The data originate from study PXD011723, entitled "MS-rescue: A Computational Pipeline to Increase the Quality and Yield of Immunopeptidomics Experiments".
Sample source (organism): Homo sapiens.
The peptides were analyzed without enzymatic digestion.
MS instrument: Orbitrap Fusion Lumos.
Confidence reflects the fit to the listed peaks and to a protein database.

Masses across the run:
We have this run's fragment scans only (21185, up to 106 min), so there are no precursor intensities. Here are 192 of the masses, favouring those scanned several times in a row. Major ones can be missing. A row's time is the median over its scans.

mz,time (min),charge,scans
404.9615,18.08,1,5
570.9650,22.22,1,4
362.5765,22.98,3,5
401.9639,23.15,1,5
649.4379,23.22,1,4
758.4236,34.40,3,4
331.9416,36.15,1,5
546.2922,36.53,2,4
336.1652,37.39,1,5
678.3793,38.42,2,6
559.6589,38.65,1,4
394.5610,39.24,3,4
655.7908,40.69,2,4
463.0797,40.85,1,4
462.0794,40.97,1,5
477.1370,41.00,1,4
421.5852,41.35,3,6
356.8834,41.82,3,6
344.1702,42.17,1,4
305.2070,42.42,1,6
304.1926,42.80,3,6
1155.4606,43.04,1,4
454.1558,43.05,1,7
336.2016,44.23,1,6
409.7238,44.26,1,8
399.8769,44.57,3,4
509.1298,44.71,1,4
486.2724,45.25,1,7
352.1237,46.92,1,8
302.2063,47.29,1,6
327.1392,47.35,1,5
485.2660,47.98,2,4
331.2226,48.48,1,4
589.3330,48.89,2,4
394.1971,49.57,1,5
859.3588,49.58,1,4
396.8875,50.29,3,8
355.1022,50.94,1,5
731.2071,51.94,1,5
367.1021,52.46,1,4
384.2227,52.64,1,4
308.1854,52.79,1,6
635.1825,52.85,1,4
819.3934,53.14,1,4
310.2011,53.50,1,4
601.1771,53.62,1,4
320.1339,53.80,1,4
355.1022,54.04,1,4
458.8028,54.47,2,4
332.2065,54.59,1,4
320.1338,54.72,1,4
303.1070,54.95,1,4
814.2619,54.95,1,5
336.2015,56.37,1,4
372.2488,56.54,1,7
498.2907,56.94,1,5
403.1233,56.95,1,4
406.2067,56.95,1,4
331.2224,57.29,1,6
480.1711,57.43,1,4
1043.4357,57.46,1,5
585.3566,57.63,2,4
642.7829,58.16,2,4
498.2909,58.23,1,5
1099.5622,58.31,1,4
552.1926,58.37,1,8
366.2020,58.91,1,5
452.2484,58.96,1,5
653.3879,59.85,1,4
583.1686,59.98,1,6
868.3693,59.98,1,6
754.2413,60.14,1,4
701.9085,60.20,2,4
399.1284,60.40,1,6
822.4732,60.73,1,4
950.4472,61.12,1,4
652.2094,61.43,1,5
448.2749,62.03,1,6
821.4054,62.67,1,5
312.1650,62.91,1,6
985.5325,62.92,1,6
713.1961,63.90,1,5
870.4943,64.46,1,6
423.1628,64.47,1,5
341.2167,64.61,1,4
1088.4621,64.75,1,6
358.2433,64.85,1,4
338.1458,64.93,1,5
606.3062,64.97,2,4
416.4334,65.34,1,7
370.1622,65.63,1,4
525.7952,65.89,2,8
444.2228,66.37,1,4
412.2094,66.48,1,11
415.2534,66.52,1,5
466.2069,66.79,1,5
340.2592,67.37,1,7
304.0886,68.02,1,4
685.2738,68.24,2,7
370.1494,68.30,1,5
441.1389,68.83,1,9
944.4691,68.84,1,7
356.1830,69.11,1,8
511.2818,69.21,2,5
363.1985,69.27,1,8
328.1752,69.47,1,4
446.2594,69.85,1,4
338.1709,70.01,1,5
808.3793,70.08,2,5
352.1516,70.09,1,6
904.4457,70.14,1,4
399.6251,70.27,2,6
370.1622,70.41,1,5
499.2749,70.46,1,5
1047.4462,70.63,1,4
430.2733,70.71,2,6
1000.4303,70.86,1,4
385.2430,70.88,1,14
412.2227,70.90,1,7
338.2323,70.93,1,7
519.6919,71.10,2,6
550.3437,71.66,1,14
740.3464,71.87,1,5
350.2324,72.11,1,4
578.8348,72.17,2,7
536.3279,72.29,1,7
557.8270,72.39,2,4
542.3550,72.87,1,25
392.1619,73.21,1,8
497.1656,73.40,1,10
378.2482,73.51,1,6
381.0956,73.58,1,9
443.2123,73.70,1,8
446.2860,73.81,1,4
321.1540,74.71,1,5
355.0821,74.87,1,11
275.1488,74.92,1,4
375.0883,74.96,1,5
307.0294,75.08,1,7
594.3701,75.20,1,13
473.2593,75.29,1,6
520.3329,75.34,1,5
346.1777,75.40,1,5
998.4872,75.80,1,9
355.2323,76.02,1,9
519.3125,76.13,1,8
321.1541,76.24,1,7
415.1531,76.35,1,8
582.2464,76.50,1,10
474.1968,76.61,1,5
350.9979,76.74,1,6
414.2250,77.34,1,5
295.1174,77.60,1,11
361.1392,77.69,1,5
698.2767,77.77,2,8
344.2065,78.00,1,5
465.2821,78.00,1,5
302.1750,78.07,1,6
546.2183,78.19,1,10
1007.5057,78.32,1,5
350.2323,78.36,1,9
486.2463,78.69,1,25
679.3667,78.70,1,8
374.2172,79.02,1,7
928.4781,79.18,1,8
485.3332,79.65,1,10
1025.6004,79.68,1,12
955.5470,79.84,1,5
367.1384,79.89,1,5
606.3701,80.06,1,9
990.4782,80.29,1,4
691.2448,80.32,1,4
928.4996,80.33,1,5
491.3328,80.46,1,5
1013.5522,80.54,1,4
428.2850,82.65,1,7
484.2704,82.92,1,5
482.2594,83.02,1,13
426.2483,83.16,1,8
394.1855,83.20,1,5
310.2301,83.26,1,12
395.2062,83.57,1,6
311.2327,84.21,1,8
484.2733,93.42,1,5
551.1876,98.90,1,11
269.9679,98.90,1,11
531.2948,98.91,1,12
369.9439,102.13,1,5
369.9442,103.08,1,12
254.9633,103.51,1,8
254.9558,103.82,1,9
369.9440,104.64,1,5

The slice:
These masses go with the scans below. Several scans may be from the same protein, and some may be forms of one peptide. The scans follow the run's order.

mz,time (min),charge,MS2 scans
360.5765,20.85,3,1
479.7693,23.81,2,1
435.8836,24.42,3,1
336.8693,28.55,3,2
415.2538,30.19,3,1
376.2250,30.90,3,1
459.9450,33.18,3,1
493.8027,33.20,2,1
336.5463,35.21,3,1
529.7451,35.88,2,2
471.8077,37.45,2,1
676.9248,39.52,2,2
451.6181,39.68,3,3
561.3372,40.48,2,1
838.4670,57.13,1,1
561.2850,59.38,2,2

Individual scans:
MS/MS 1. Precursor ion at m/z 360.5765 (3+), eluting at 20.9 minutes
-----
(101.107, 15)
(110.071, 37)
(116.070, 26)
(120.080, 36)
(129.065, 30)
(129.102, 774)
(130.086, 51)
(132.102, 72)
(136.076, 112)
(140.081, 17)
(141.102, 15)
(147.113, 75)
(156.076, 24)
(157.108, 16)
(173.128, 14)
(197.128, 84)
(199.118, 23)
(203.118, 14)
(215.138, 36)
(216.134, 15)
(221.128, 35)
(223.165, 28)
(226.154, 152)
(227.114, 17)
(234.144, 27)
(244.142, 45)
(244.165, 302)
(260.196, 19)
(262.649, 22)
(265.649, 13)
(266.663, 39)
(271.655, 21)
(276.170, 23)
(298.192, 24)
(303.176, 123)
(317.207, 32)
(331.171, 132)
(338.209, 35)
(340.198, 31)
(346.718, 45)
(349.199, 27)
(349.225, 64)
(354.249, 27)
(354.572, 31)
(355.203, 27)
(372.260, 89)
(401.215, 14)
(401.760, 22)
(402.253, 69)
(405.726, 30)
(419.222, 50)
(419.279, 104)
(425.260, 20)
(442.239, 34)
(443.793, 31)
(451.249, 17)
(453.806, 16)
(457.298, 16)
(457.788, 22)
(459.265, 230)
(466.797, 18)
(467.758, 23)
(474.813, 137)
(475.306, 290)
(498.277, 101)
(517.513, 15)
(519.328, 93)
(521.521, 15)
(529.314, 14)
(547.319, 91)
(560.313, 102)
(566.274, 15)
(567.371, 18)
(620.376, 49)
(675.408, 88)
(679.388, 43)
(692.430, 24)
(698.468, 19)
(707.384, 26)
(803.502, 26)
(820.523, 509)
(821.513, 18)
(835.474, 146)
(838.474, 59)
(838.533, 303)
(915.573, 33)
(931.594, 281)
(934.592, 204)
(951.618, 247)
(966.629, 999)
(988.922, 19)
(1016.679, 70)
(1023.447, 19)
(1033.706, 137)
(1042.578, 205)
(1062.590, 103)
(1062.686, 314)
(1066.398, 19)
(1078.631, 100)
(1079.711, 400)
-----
Assigned peaks: 132.102: y1 +L, 260.196: y2 +K, 698.468: y6, 951.618: y8 +PR, 226.154: b2 +KP, 298.192: b5++ +RGR, 692.430: b6 +P, 346.718: b6++, 820.523: b7 +K, 474.813: b8++ +K, 934.592: y8-NH3, 675.408: b6-NH3, 338.209: b6-NH3++, 803.502: b7-NH3, 401.760: b7-H2O++, 402.253: b7-NH3++, 931.594: b8-NH3, 101.107: a1, 354.572: parent-H2O+++, 1079.711: parent, 354.249: PKK internal
ID: KPRGRPKKL
Confidence in the match: firm, 99%
Close rivals: none close

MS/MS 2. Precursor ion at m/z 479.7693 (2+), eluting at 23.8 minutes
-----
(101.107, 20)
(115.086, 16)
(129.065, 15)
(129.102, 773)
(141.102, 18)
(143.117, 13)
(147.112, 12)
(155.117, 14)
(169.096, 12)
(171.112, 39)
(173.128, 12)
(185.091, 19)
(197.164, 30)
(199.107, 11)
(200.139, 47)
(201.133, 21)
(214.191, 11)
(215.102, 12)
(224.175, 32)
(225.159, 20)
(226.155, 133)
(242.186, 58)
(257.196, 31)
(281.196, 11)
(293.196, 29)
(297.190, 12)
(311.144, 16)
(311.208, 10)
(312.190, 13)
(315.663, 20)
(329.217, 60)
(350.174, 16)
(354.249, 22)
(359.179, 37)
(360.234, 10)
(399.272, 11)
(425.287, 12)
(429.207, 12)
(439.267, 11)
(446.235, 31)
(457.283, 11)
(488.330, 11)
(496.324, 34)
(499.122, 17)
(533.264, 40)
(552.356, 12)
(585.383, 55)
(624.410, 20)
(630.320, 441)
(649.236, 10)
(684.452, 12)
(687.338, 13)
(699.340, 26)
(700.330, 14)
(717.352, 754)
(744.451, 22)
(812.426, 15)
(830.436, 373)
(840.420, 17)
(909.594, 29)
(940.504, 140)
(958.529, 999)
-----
Assigned peaks: 446.235: y4, 533.264: y5 +S, 630.320: y6 +P, 315.663: y6++, 717.352: y7 +S, 359.179: y7++, 830.436: y8 +L, 242.186: b2 +KL, 329.217: b3 +S, 429.207: y4-NH3, 699.340: y7-H2O, 700.330: y7-NH3, 350.174: y7-H2O++, 812.426: y8-H2O, 224.175: b2-H2O, 225.159: b2-NH3, 311.208: b3-H2O, 312.190: b3-NH3, 101.107: a1, 214.191: a2, 958.529: parent, 185.091: SP internal
ID: KLSPSPSSR
Confidence in the match: firm, 99%
Close rivals: none close

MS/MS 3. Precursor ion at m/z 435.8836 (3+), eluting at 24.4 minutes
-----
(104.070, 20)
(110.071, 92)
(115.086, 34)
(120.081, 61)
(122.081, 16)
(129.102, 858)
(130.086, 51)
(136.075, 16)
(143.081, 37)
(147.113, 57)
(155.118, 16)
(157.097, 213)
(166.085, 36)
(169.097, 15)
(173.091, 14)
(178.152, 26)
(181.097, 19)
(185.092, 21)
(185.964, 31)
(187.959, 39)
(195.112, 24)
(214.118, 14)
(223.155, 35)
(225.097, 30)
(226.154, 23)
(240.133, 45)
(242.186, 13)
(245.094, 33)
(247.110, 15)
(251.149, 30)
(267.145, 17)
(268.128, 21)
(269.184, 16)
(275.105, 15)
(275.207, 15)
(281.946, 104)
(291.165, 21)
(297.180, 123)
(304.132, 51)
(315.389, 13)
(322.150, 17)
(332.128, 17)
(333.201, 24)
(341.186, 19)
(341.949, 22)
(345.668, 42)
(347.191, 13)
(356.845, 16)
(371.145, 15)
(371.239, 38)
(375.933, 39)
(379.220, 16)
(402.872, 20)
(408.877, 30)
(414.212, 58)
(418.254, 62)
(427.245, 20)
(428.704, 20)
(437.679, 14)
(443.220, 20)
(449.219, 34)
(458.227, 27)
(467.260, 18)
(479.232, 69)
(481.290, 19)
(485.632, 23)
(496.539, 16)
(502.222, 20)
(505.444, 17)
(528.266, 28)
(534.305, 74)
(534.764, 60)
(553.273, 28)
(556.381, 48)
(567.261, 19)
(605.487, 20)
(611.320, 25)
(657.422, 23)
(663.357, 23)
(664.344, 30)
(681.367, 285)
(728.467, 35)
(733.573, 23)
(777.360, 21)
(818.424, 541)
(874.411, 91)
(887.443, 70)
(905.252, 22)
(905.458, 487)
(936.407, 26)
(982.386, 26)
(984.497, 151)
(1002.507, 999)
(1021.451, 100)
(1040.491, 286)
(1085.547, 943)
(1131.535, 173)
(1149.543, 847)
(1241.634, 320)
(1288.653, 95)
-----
Assigned peaks: 147.113: y1 +K, 291.165: y3 +GS, 681.367: y6 +FSR, 341.186: y6++, 818.424: y7 +H, 905.458: y8 +S, 1002.507: y9 +P, 1149.543: y10 +M[Oxidation], 157.097: b2 +GV, 304.132: b3 +M[Oxidation], 130.086: y1-NH3, 663.357: y6-H2O, 664.344: y6-NH3, 887.443: y8-H2O, 984.497: y9-H2O, 1085.547: y10-CH4SO, 1131.535: y10-H2O, 240.133: b3-CH4SO, 129.102: a2, 185.092: PS internal, 225.097: SH internal, 245.094: M[Oxidation]P internal, 247.110: VM[Oxidation] internal, 322.150: PSH internal, 332.128: M[Oxidation]PS internal, 528.266: HFSR internal, 110.071: immonium H, 120.081: immonium F
ID: GVM[Oxidation]PSHFSRGSK
Confidence in the match: firm, 99%
Close rivals: none close

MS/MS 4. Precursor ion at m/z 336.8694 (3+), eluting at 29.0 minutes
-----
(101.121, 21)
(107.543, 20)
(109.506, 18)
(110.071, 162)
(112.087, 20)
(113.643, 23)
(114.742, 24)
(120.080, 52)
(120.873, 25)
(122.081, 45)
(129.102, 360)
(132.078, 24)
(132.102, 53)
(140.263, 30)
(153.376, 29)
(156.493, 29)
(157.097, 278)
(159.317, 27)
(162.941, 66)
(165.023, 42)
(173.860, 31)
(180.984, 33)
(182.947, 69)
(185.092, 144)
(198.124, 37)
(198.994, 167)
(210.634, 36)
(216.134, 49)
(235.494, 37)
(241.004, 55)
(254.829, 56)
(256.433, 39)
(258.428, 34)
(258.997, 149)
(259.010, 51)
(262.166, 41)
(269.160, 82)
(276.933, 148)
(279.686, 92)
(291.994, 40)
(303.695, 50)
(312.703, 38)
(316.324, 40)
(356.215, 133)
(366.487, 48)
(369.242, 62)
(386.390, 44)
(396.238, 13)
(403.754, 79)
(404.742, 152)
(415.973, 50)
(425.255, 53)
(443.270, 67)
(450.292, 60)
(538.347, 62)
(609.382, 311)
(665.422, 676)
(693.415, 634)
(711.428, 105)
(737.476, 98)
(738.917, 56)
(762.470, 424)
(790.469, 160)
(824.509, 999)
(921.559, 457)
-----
Assigned peaks: 132.102: y1 +L, 269.160: y2 +H, 538.347: y4 +RL, 609.382: y5 +A, 737.476: y6 +K, 369.242: y6++, 824.509: y7 +S, 921.559: y8 +P, 185.092: b2 +SP, 403.754: y7-H2O++, 157.097: a2, 443.270: SKAR internal, 110.071: immonium H, 112.087: immonium R-NH3
ID: SPSKARLHL
Confidence in the match: firm, 99%
Close rivals: none close

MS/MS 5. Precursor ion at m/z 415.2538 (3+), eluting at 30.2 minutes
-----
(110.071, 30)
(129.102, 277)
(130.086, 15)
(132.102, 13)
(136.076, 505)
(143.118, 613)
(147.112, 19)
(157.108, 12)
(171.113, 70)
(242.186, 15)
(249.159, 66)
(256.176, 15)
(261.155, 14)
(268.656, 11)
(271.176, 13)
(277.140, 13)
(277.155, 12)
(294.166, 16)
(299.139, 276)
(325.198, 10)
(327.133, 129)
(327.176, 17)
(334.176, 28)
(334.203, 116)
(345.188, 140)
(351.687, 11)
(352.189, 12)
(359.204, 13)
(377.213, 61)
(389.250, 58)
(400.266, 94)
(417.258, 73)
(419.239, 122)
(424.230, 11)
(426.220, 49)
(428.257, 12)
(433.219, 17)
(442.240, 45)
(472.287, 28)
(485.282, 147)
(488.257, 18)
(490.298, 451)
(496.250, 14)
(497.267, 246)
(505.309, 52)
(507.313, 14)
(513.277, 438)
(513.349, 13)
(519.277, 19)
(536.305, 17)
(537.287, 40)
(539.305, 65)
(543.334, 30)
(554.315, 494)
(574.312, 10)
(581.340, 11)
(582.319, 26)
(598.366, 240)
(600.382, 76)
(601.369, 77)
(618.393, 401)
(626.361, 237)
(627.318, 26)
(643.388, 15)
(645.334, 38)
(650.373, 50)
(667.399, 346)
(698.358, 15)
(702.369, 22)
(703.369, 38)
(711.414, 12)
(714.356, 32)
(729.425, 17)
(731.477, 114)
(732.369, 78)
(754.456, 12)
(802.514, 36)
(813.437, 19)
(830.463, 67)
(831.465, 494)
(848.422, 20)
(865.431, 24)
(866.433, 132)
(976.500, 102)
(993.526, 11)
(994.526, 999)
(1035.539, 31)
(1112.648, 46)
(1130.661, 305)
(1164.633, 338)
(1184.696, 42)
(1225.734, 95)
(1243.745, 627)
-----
Assigned peaks: 132.102: y1 +L, 389.250: y3 +TR, 490.298: y4 +T, 618.393: y5 +K, 731.477: y6 +L, 802.514: y7 +A, 345.188: b3 +RTS, 442.240: b4 +P, 513.277: b5 +A, 626.361: b6 +L, 754.456: b7 +K, 428.257: b8++ +T, 1112.648: b10 +TR, 271.176: y2-NH3, 472.287: y4-H2O, 600.382: y5-H2O, 601.369: y5-NH3, 327.176: b3-H2O, 424.230: b4-H2O, 496.250: b5-NH3, 485.282: a5, 598.366: a6, 1243.745: parent, 359.204: TTR internal
ID: RTSPALKTTRL
Confidence in the match: firm, 99%
Close rivals: none close
Looks chimeric with: RVYPESIPRK [z=3] - 147.112: y1, 256.176: b2, 400.266: y3, 419.239: b3, 513.349: y4, 645.334: b5, 729.425: y6, 732.369: b6

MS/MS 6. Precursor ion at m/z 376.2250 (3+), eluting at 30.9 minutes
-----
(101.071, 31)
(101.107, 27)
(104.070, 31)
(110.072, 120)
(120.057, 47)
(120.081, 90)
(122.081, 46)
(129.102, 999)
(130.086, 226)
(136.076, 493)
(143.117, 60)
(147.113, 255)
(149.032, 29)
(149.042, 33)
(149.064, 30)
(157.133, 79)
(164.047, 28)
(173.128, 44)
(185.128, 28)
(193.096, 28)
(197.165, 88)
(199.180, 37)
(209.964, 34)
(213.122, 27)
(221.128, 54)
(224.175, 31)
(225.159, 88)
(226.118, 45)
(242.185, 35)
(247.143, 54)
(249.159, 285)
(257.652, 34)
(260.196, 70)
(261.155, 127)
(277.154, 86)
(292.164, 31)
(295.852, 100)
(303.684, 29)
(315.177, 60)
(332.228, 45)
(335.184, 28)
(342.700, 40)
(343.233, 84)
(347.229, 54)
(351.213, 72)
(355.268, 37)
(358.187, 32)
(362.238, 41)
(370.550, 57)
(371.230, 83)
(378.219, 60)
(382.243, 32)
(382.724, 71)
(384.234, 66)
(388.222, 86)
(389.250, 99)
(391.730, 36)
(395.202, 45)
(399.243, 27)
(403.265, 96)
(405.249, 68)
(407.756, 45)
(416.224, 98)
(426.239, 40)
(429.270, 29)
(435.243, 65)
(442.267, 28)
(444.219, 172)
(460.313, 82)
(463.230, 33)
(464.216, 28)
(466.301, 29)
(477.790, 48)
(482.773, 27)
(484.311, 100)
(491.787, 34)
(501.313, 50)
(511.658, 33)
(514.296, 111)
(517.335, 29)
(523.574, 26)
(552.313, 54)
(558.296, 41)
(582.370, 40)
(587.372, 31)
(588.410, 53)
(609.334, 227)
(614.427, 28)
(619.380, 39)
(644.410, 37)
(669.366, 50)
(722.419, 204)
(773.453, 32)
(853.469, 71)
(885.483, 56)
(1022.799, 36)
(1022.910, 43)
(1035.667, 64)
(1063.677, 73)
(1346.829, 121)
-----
Assigned peaks: 147.113: y1 +K, 261.155: y2 +N, 389.250: y3 +K, 552.313: y4 +Y, 609.334: y5 +G, 722.419: y6 +L, 885.483: y7 +Y, 242.185: b2 +KL, 405.249: b3 +Y, 129.102: y1-H2O, 130.086: y1-NH3, 224.175: b2-H2O, 225.159: b2-NH3, 388.222: b3-NH3, 101.107: a1, 370.550: parent-NH3+++, 463.230: GYKN internal, 136.076: immonium Y
ID: KLYLGYKNK
Confidence in the match: firm, 99%
Close rivals: none close

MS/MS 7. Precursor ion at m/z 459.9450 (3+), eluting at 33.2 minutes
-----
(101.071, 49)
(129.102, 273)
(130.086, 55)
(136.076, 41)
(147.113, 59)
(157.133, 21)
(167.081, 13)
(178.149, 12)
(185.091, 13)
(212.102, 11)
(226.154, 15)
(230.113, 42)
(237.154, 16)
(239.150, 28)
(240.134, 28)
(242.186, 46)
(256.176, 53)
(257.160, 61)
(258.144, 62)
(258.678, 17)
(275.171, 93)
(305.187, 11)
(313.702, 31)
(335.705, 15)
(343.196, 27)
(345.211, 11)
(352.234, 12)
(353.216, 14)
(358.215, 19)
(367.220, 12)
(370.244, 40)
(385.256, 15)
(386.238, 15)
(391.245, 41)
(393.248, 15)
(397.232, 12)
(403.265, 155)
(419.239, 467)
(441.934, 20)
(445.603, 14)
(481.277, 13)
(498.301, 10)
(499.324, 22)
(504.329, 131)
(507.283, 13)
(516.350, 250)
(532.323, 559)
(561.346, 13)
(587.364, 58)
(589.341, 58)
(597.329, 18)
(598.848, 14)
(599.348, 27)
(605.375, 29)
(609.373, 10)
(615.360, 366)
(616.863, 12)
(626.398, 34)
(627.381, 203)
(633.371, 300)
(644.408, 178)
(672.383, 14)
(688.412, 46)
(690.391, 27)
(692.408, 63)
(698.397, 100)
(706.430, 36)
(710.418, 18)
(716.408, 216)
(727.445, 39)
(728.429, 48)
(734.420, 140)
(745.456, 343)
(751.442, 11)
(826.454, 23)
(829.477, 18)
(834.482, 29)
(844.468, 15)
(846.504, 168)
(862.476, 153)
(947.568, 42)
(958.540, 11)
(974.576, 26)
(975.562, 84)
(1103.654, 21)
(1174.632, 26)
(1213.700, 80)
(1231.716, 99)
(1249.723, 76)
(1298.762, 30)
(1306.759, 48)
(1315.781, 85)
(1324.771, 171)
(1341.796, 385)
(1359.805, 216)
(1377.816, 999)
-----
Assigned peaks: 147.113: y1 +K, 275.171: y2 +Q, 403.265: y3 +K, 516.350: y4 +L, 258.678: y4++, 644.408: y5 +Q, 745.456: y6 +T, 846.504: y7 +T, 256.176: b2 +RV, 419.239: b3 +Y, 532.323: b4 +L, 633.371: b5 +T, 734.420: b6 +T, 862.476: b7 +Q, 975.562: b8 +L, 1103.654: b9 +K, 1231.716: b10 +Q, 129.102: y1-H2O, 130.086: y1-NH3, 257.160: y2-H2O, 258.144: y2-NH3, 385.256: y3-H2O, 386.238: y3-NH3, 499.324: y4-NH3, 627.381: y5-NH3, 727.445: y6-H2O, 728.429: y6-NH3, 829.477: y7-NH3, 239.150: b2-NH3, 615.360: b5-H2O, 716.408: b6-H2O, 844.468: b7-H2O, 958.540: b8-NH3, 1213.700: b10-H2O, 391.245: a3, 504.329: a4, 605.375: a5, 834.482: a7, 947.568: a8, 1377.816: parent, 212.102: TQ-H2O internal, 230.113: TQ internal, 242.186: LK internal, 343.196: TQL internal, 370.244: QLK internal, 498.301: QLKQ internal, 101.071: immonium Q, 136.076: immonium Y
ID: RVYLTTQLKQK
Confidence in the match: firm, 99%
Close rivals: none close

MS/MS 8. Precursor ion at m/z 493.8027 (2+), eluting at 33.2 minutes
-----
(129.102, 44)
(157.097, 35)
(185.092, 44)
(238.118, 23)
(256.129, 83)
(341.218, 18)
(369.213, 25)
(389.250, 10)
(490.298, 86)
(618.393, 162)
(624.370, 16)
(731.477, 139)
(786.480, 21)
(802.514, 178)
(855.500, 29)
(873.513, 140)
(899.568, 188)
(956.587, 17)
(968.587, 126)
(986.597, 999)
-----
Compared with scan 5, the neutral mass is about 257.15 Da lighter. Shared peaks include that scan's y3, y4, y5, y6 and y7. Moved by the same mass: scan 5's b4 to 185.092 (b2 here), b5 to 256.129 (b3 here), b6 to 369.213 (b4 here), b10 to 855.500 (b8 here).
Assigned peaks: 389.250: y3 +TRL, 490.298: y4 +T, 618.393: y5 +K, 731.477: y6 +L, 802.514: y7 +A, 899.568: y8 +P, 185.092: b2 +SP, 256.129: b3 +A, 369.213: b4 +L, 855.500: b8, 238.118: b3-H2O, 157.097: a2, 341.218: a4, 986.597: parent
ID: SPALKTTRL
Confidence in the match: firm, 99%
Close rivals: none close

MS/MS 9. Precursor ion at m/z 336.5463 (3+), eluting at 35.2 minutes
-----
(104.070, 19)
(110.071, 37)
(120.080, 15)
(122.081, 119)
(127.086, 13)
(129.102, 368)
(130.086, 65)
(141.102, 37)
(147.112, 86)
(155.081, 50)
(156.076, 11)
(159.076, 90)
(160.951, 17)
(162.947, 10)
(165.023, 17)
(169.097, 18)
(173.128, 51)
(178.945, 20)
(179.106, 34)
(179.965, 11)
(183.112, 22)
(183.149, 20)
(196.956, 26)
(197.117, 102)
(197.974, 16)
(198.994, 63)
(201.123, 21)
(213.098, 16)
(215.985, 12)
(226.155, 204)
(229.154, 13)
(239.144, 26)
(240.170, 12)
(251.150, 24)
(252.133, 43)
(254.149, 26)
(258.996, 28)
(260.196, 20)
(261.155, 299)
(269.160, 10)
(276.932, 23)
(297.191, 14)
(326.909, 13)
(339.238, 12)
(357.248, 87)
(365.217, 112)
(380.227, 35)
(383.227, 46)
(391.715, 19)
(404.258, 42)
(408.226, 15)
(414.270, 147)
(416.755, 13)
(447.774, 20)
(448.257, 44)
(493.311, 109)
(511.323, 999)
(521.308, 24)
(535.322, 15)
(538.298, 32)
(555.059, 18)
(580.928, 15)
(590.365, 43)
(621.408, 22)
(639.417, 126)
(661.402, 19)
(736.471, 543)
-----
Assigned peaks: 147.112: y1 +K, 260.196: y2 +L, 357.248: y3 +P, 414.270: y4 +G, 511.323: y5 +P, 639.417: y6 +K, 736.471: y7 +P, 404.258: y8++ +A, 447.774: y9++ +S, 201.123: b2 +IS, 129.102: y1-H2O, 130.086: y1-NH3, 339.238: y3-H2O, 183.112: b2-H2O, 254.149: b3-H2O, 173.128: a2, 127.086: PG-CO internal, 141.102: AP-CO internal, 155.081: PG internal, 159.076: SA internal, 169.097: AP internal, 226.155: PK internal, 252.133: PGP internal, 297.191: APK internal, 365.217: PGPL internal, 380.227: PKPG internal, 590.365: PKPGPL internal
ID: ISAPKPGPLK
Confidence in the match: firm, 99%
Close rivals: none close

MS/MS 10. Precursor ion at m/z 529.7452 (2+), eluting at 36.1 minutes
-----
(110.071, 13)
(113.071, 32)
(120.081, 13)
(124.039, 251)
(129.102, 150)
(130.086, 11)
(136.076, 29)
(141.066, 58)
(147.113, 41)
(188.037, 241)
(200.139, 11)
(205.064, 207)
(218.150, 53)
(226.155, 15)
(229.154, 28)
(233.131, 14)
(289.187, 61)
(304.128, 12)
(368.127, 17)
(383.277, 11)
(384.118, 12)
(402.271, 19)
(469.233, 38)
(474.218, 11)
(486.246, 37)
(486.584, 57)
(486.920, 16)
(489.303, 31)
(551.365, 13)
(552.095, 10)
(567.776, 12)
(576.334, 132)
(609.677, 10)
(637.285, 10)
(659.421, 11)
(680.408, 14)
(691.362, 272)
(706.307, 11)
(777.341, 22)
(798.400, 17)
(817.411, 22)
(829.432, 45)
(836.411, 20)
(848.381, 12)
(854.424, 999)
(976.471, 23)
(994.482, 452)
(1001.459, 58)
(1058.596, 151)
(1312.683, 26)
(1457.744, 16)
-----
Assigned peaks: 147.113: y1 +K, 218.150: y2 +A, 289.187: y3 +A, 402.271: y4 +L, 489.303: y5 +S, 576.334: y6 +S, 691.362: y7 +D, 854.424: y8 +Y, 1001.459: y9 +M[Oxidation], 205.064: b2 +GM[Oxidation], 368.127: b3 +Y, 129.102: y1-H2O, 130.086: y1-NH3, 200.139: y2-H2O, 836.411: y8-H2O, 141.066: b2-CH4SO, 304.128: b3-CH4SO, 706.307: b7-CH4SO, 777.341: b8-CH4SO, 848.381: b9-CH4SO, 136.076: immonium Y
ID: GM[Oxidation]YDSSLAAK
Confidence in the match: firm, 99%
Close rivals: none close

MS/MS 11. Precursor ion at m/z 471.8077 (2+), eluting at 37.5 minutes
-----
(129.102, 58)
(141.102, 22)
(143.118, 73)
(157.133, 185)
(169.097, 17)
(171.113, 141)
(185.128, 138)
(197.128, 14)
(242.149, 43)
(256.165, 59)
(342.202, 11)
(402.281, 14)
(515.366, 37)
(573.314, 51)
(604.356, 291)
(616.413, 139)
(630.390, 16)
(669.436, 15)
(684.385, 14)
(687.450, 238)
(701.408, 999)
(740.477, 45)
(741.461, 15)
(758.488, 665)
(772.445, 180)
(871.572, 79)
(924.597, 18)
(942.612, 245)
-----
Assigned peaks: 402.281: y3 +RVK, 515.366: y4 +L, 616.413: y5 +T, 687.450: y6 +A, 758.488: y7 +A, 871.572: y8 +L, 185.128: b2 +AL, 256.165: b3 +A, 129.102: y1-H2O, 669.436: y6-H2O, 740.477: y7-H2O, 741.461: y7-NH3, 157.133: a2, 942.612: parent
ID: ALAATLRVK
Confidence in the match: firm, 99%
Close rivals: none close

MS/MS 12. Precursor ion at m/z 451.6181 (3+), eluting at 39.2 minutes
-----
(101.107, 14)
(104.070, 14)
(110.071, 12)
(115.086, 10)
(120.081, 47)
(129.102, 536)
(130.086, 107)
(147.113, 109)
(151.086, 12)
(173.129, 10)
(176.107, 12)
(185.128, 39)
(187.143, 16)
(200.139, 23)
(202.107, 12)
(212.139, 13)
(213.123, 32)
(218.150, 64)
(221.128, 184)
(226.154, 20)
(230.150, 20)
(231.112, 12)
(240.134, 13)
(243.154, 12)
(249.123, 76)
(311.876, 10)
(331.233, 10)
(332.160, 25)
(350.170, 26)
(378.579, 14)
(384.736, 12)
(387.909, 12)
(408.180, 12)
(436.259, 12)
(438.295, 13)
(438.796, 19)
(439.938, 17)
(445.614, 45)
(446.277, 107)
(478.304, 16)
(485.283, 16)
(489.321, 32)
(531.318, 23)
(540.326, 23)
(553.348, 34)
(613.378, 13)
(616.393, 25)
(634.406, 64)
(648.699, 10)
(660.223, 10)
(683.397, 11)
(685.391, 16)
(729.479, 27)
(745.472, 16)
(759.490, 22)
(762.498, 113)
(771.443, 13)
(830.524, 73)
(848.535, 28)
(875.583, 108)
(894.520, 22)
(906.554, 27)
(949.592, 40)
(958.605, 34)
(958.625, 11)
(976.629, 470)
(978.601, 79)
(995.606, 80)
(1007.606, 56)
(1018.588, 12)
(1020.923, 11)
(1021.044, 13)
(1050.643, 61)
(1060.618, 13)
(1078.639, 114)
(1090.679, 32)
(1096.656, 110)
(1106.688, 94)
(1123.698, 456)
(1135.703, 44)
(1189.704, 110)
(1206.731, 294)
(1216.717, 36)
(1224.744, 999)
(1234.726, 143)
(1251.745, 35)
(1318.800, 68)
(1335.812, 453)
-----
Assigned peaks: 147.113: y1 +K, 218.150: y2 +A, 331.233: y3 +L, 478.304: y4 +F, 634.406: y5 +R, 762.498: y6 +K, 875.583: y7 +I, 438.295: y7++, 976.629: y8 +T, 1123.698: y9 +F, 1224.744: y10 +T, 230.150: b2 +KT, 1135.703: b9, 1206.731: b10 +A, 129.102: y1-H2O, 130.086: y1-NH3, 200.139: y2-H2O, 745.472: y6-NH3, 958.625: y8-H2O, 553.348: y9-H2O++, 212.139: b2-H2O, 213.123: b2-NH3, 1189.704: b10-NH3, 101.107: a1, 445.614: parent-H2O+++, 185.128: LA internal, 221.128: TF-CO internal, 231.112: TF-H2O internal, 249.123: TF internal, 332.160: TFT-H2O internal, 350.170: TFT internal, 120.081: immonium F
ID: KTFTIKRFLAK
Confidence in the match: firm, 99%
Close rivals: none close

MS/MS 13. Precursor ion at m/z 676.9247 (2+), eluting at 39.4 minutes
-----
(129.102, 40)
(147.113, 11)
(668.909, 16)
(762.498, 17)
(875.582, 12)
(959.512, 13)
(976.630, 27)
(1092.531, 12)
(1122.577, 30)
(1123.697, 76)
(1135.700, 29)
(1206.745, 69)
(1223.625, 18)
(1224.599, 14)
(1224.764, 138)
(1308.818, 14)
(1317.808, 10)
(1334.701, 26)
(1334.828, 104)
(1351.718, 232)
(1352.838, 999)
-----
The same neutral mass as scan 12, in a different charge state and at about the same time. Recurring here: scan 12's b9, b10, y1, y6, y7, y8 and y9.
Assigned peaks: 147.113: y1 +K, 762.498: y6, 875.582: y7 +I, 976.630: y8 +T, 1123.697: y9 +F, 1135.700: b9, 1206.745: b10 +A, 129.102: y1-H2O, 1352.838: parent
ID: KTFTIKRFLAK
Confidence in the match: firm, 99%
Close rivals: none close
Looks chimeric with: KTYQDIQNTIK [z=2] - 959.512: y8, 1092.531: b9, 1122.577: y9, 1223.625: y10

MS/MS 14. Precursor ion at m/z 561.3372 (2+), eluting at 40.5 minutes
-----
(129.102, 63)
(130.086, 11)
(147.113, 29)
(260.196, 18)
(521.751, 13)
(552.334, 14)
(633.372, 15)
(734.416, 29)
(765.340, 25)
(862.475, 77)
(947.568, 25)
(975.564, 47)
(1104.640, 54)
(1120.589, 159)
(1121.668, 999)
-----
Against scan 7, the neutral mass is about 256.15 Da lighter. The peaks in common include that scan's b5, b6, b7, b8 and y1. Shifted by that mass: that scan's y4 to 260.196 (y2 here).
Assigned peaks: 147.113: y1 +K, 260.196: y2 +L, 633.372: b5, 734.416: b6 +T, 862.475: b7 +Q, 975.564: b8 +L, 129.102: y1-H2O, 130.086: y1-NH3, 947.568: a8, 552.334: parent-H2O++, 1121.668: parent
ID: RVYLTTQLK
Confidence in the match: firm, 99%
Close rivals: none close

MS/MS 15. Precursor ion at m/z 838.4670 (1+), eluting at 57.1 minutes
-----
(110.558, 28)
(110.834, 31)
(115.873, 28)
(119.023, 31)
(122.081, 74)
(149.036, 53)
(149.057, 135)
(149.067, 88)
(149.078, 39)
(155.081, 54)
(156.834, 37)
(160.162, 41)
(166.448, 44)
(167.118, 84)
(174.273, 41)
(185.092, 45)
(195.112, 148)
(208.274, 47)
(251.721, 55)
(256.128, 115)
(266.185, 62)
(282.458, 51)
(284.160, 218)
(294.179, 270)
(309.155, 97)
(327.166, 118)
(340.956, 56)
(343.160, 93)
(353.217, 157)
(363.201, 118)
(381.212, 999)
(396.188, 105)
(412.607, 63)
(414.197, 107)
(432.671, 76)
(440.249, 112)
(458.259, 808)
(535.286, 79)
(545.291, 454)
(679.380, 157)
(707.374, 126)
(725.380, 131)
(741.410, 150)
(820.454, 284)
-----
Assigned peaks: 458.259: y5, 545.291: y6 +S, 741.410: y8 +PV, 195.112: b2 +PP, 294.179: b3 +V, 381.212: b4 +S, 535.286: b6 +PG, 707.374: b8 +TA, 440.249: y5-H2O, 363.201: b4-H2O, 167.118: a2, 266.185: a3, 353.217: a4, 820.454: parent-H2O, 155.081: PG internal, 185.092: SP internal, 256.128: PGT internal, 284.160: PVS internal, 327.166: PGTA internal, 343.160: SPGT internal
ID: PPVSPGTAL
Confidence in the match: firm, 99%
Close rivals: none close

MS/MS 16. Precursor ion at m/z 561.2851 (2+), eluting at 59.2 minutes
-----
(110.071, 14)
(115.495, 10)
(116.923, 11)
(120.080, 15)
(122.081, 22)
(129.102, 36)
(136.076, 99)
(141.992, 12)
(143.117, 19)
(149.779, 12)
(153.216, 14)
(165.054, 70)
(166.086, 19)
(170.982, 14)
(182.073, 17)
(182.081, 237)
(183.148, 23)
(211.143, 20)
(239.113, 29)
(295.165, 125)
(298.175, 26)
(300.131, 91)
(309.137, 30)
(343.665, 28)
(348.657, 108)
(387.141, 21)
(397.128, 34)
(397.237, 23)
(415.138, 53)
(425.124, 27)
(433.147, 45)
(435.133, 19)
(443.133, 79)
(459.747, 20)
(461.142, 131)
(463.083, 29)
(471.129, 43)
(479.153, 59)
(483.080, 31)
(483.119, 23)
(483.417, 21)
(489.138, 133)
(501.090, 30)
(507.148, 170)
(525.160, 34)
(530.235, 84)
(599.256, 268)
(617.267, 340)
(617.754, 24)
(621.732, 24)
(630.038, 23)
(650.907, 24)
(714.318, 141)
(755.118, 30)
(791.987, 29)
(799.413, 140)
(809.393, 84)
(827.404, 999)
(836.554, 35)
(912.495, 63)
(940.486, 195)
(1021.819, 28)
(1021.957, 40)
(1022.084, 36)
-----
Assigned peaks: 182.081: y1 +Y, 295.165: y2 +L, 239.113: b2 +HT, 530.235: b4 +YQ, 617.267: b5 +S, 309.137: b5++, 714.318: b6 +P, 827.404: b7 +L, 940.486: b8 +L, 599.256: b5-H2O, 300.131: b5-H2O++, 348.657: b6-H2O++, 809.393: b7-H2O, 799.413: a7, 912.495: a8, 183.148: PL-CO internal, 211.143: PL internal, 298.175: SPL internal, 110.071: immonium H, 136.076: immonium Y
ID: HTYQSPLLY
Confidence in the match: firm, 99%
Close rivals: none close

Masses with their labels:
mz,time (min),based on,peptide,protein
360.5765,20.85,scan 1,KPRGRPKKL,HMGA1
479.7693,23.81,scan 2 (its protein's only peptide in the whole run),KLSPSPSSR,LMNB1 (or a close relative) (rests on one peptide)
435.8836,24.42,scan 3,GVM[Oxidation]PSHFSRGSK,RPS19
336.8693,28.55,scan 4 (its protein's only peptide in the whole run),SPSKARLHL,F8 (rests on one peptide)
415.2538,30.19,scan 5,RTSPALKTTRL,CEP170
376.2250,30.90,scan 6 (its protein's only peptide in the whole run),KLYLGYKNK,CUL1 (rests on one peptide)
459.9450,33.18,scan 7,RVYLTTQLKQK,TTF2
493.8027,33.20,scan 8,SPALKTTRL,CEP170
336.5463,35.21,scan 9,ISAPKPGPLK,CKAP5
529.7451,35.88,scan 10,GM[Oxidation]YDSSLAAK,ACOX3
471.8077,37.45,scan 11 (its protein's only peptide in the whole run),ALAATLRVK,TRO (rests on one peptide)
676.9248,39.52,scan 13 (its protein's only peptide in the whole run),KTFTIKRFLAK,RPL39L (rests on one peptide)
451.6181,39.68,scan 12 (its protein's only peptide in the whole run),KTFTIKRFLAK,RPL39L (rests on one peptide)
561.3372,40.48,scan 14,RVYLTTQLK,TTF2
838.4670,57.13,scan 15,PPVSPGTAL,HMGA1
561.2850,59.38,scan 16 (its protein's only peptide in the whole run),HTYQSPLLY,CENPM (rests on one peptide)

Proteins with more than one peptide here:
- Scans 1 and 15: 2 peptides of High mobility group protein HMG-I/HMG-Y (HMGA1, P17096). These scans cover residues 33-41 and 82-90 of its 107 residues.
- Scans 5 and 8: 2 peptides of Centrosomal protein of 170 kDa (CEP170, Q5SW79). These scans cover residues 1258-1268 of its 1584 residues.
- Scans 7 and 14: 2 peptides of Transcription termination factor 2 (TTF2, Q9UNY4). These scans cover residues 414-424 of its 1162 residues.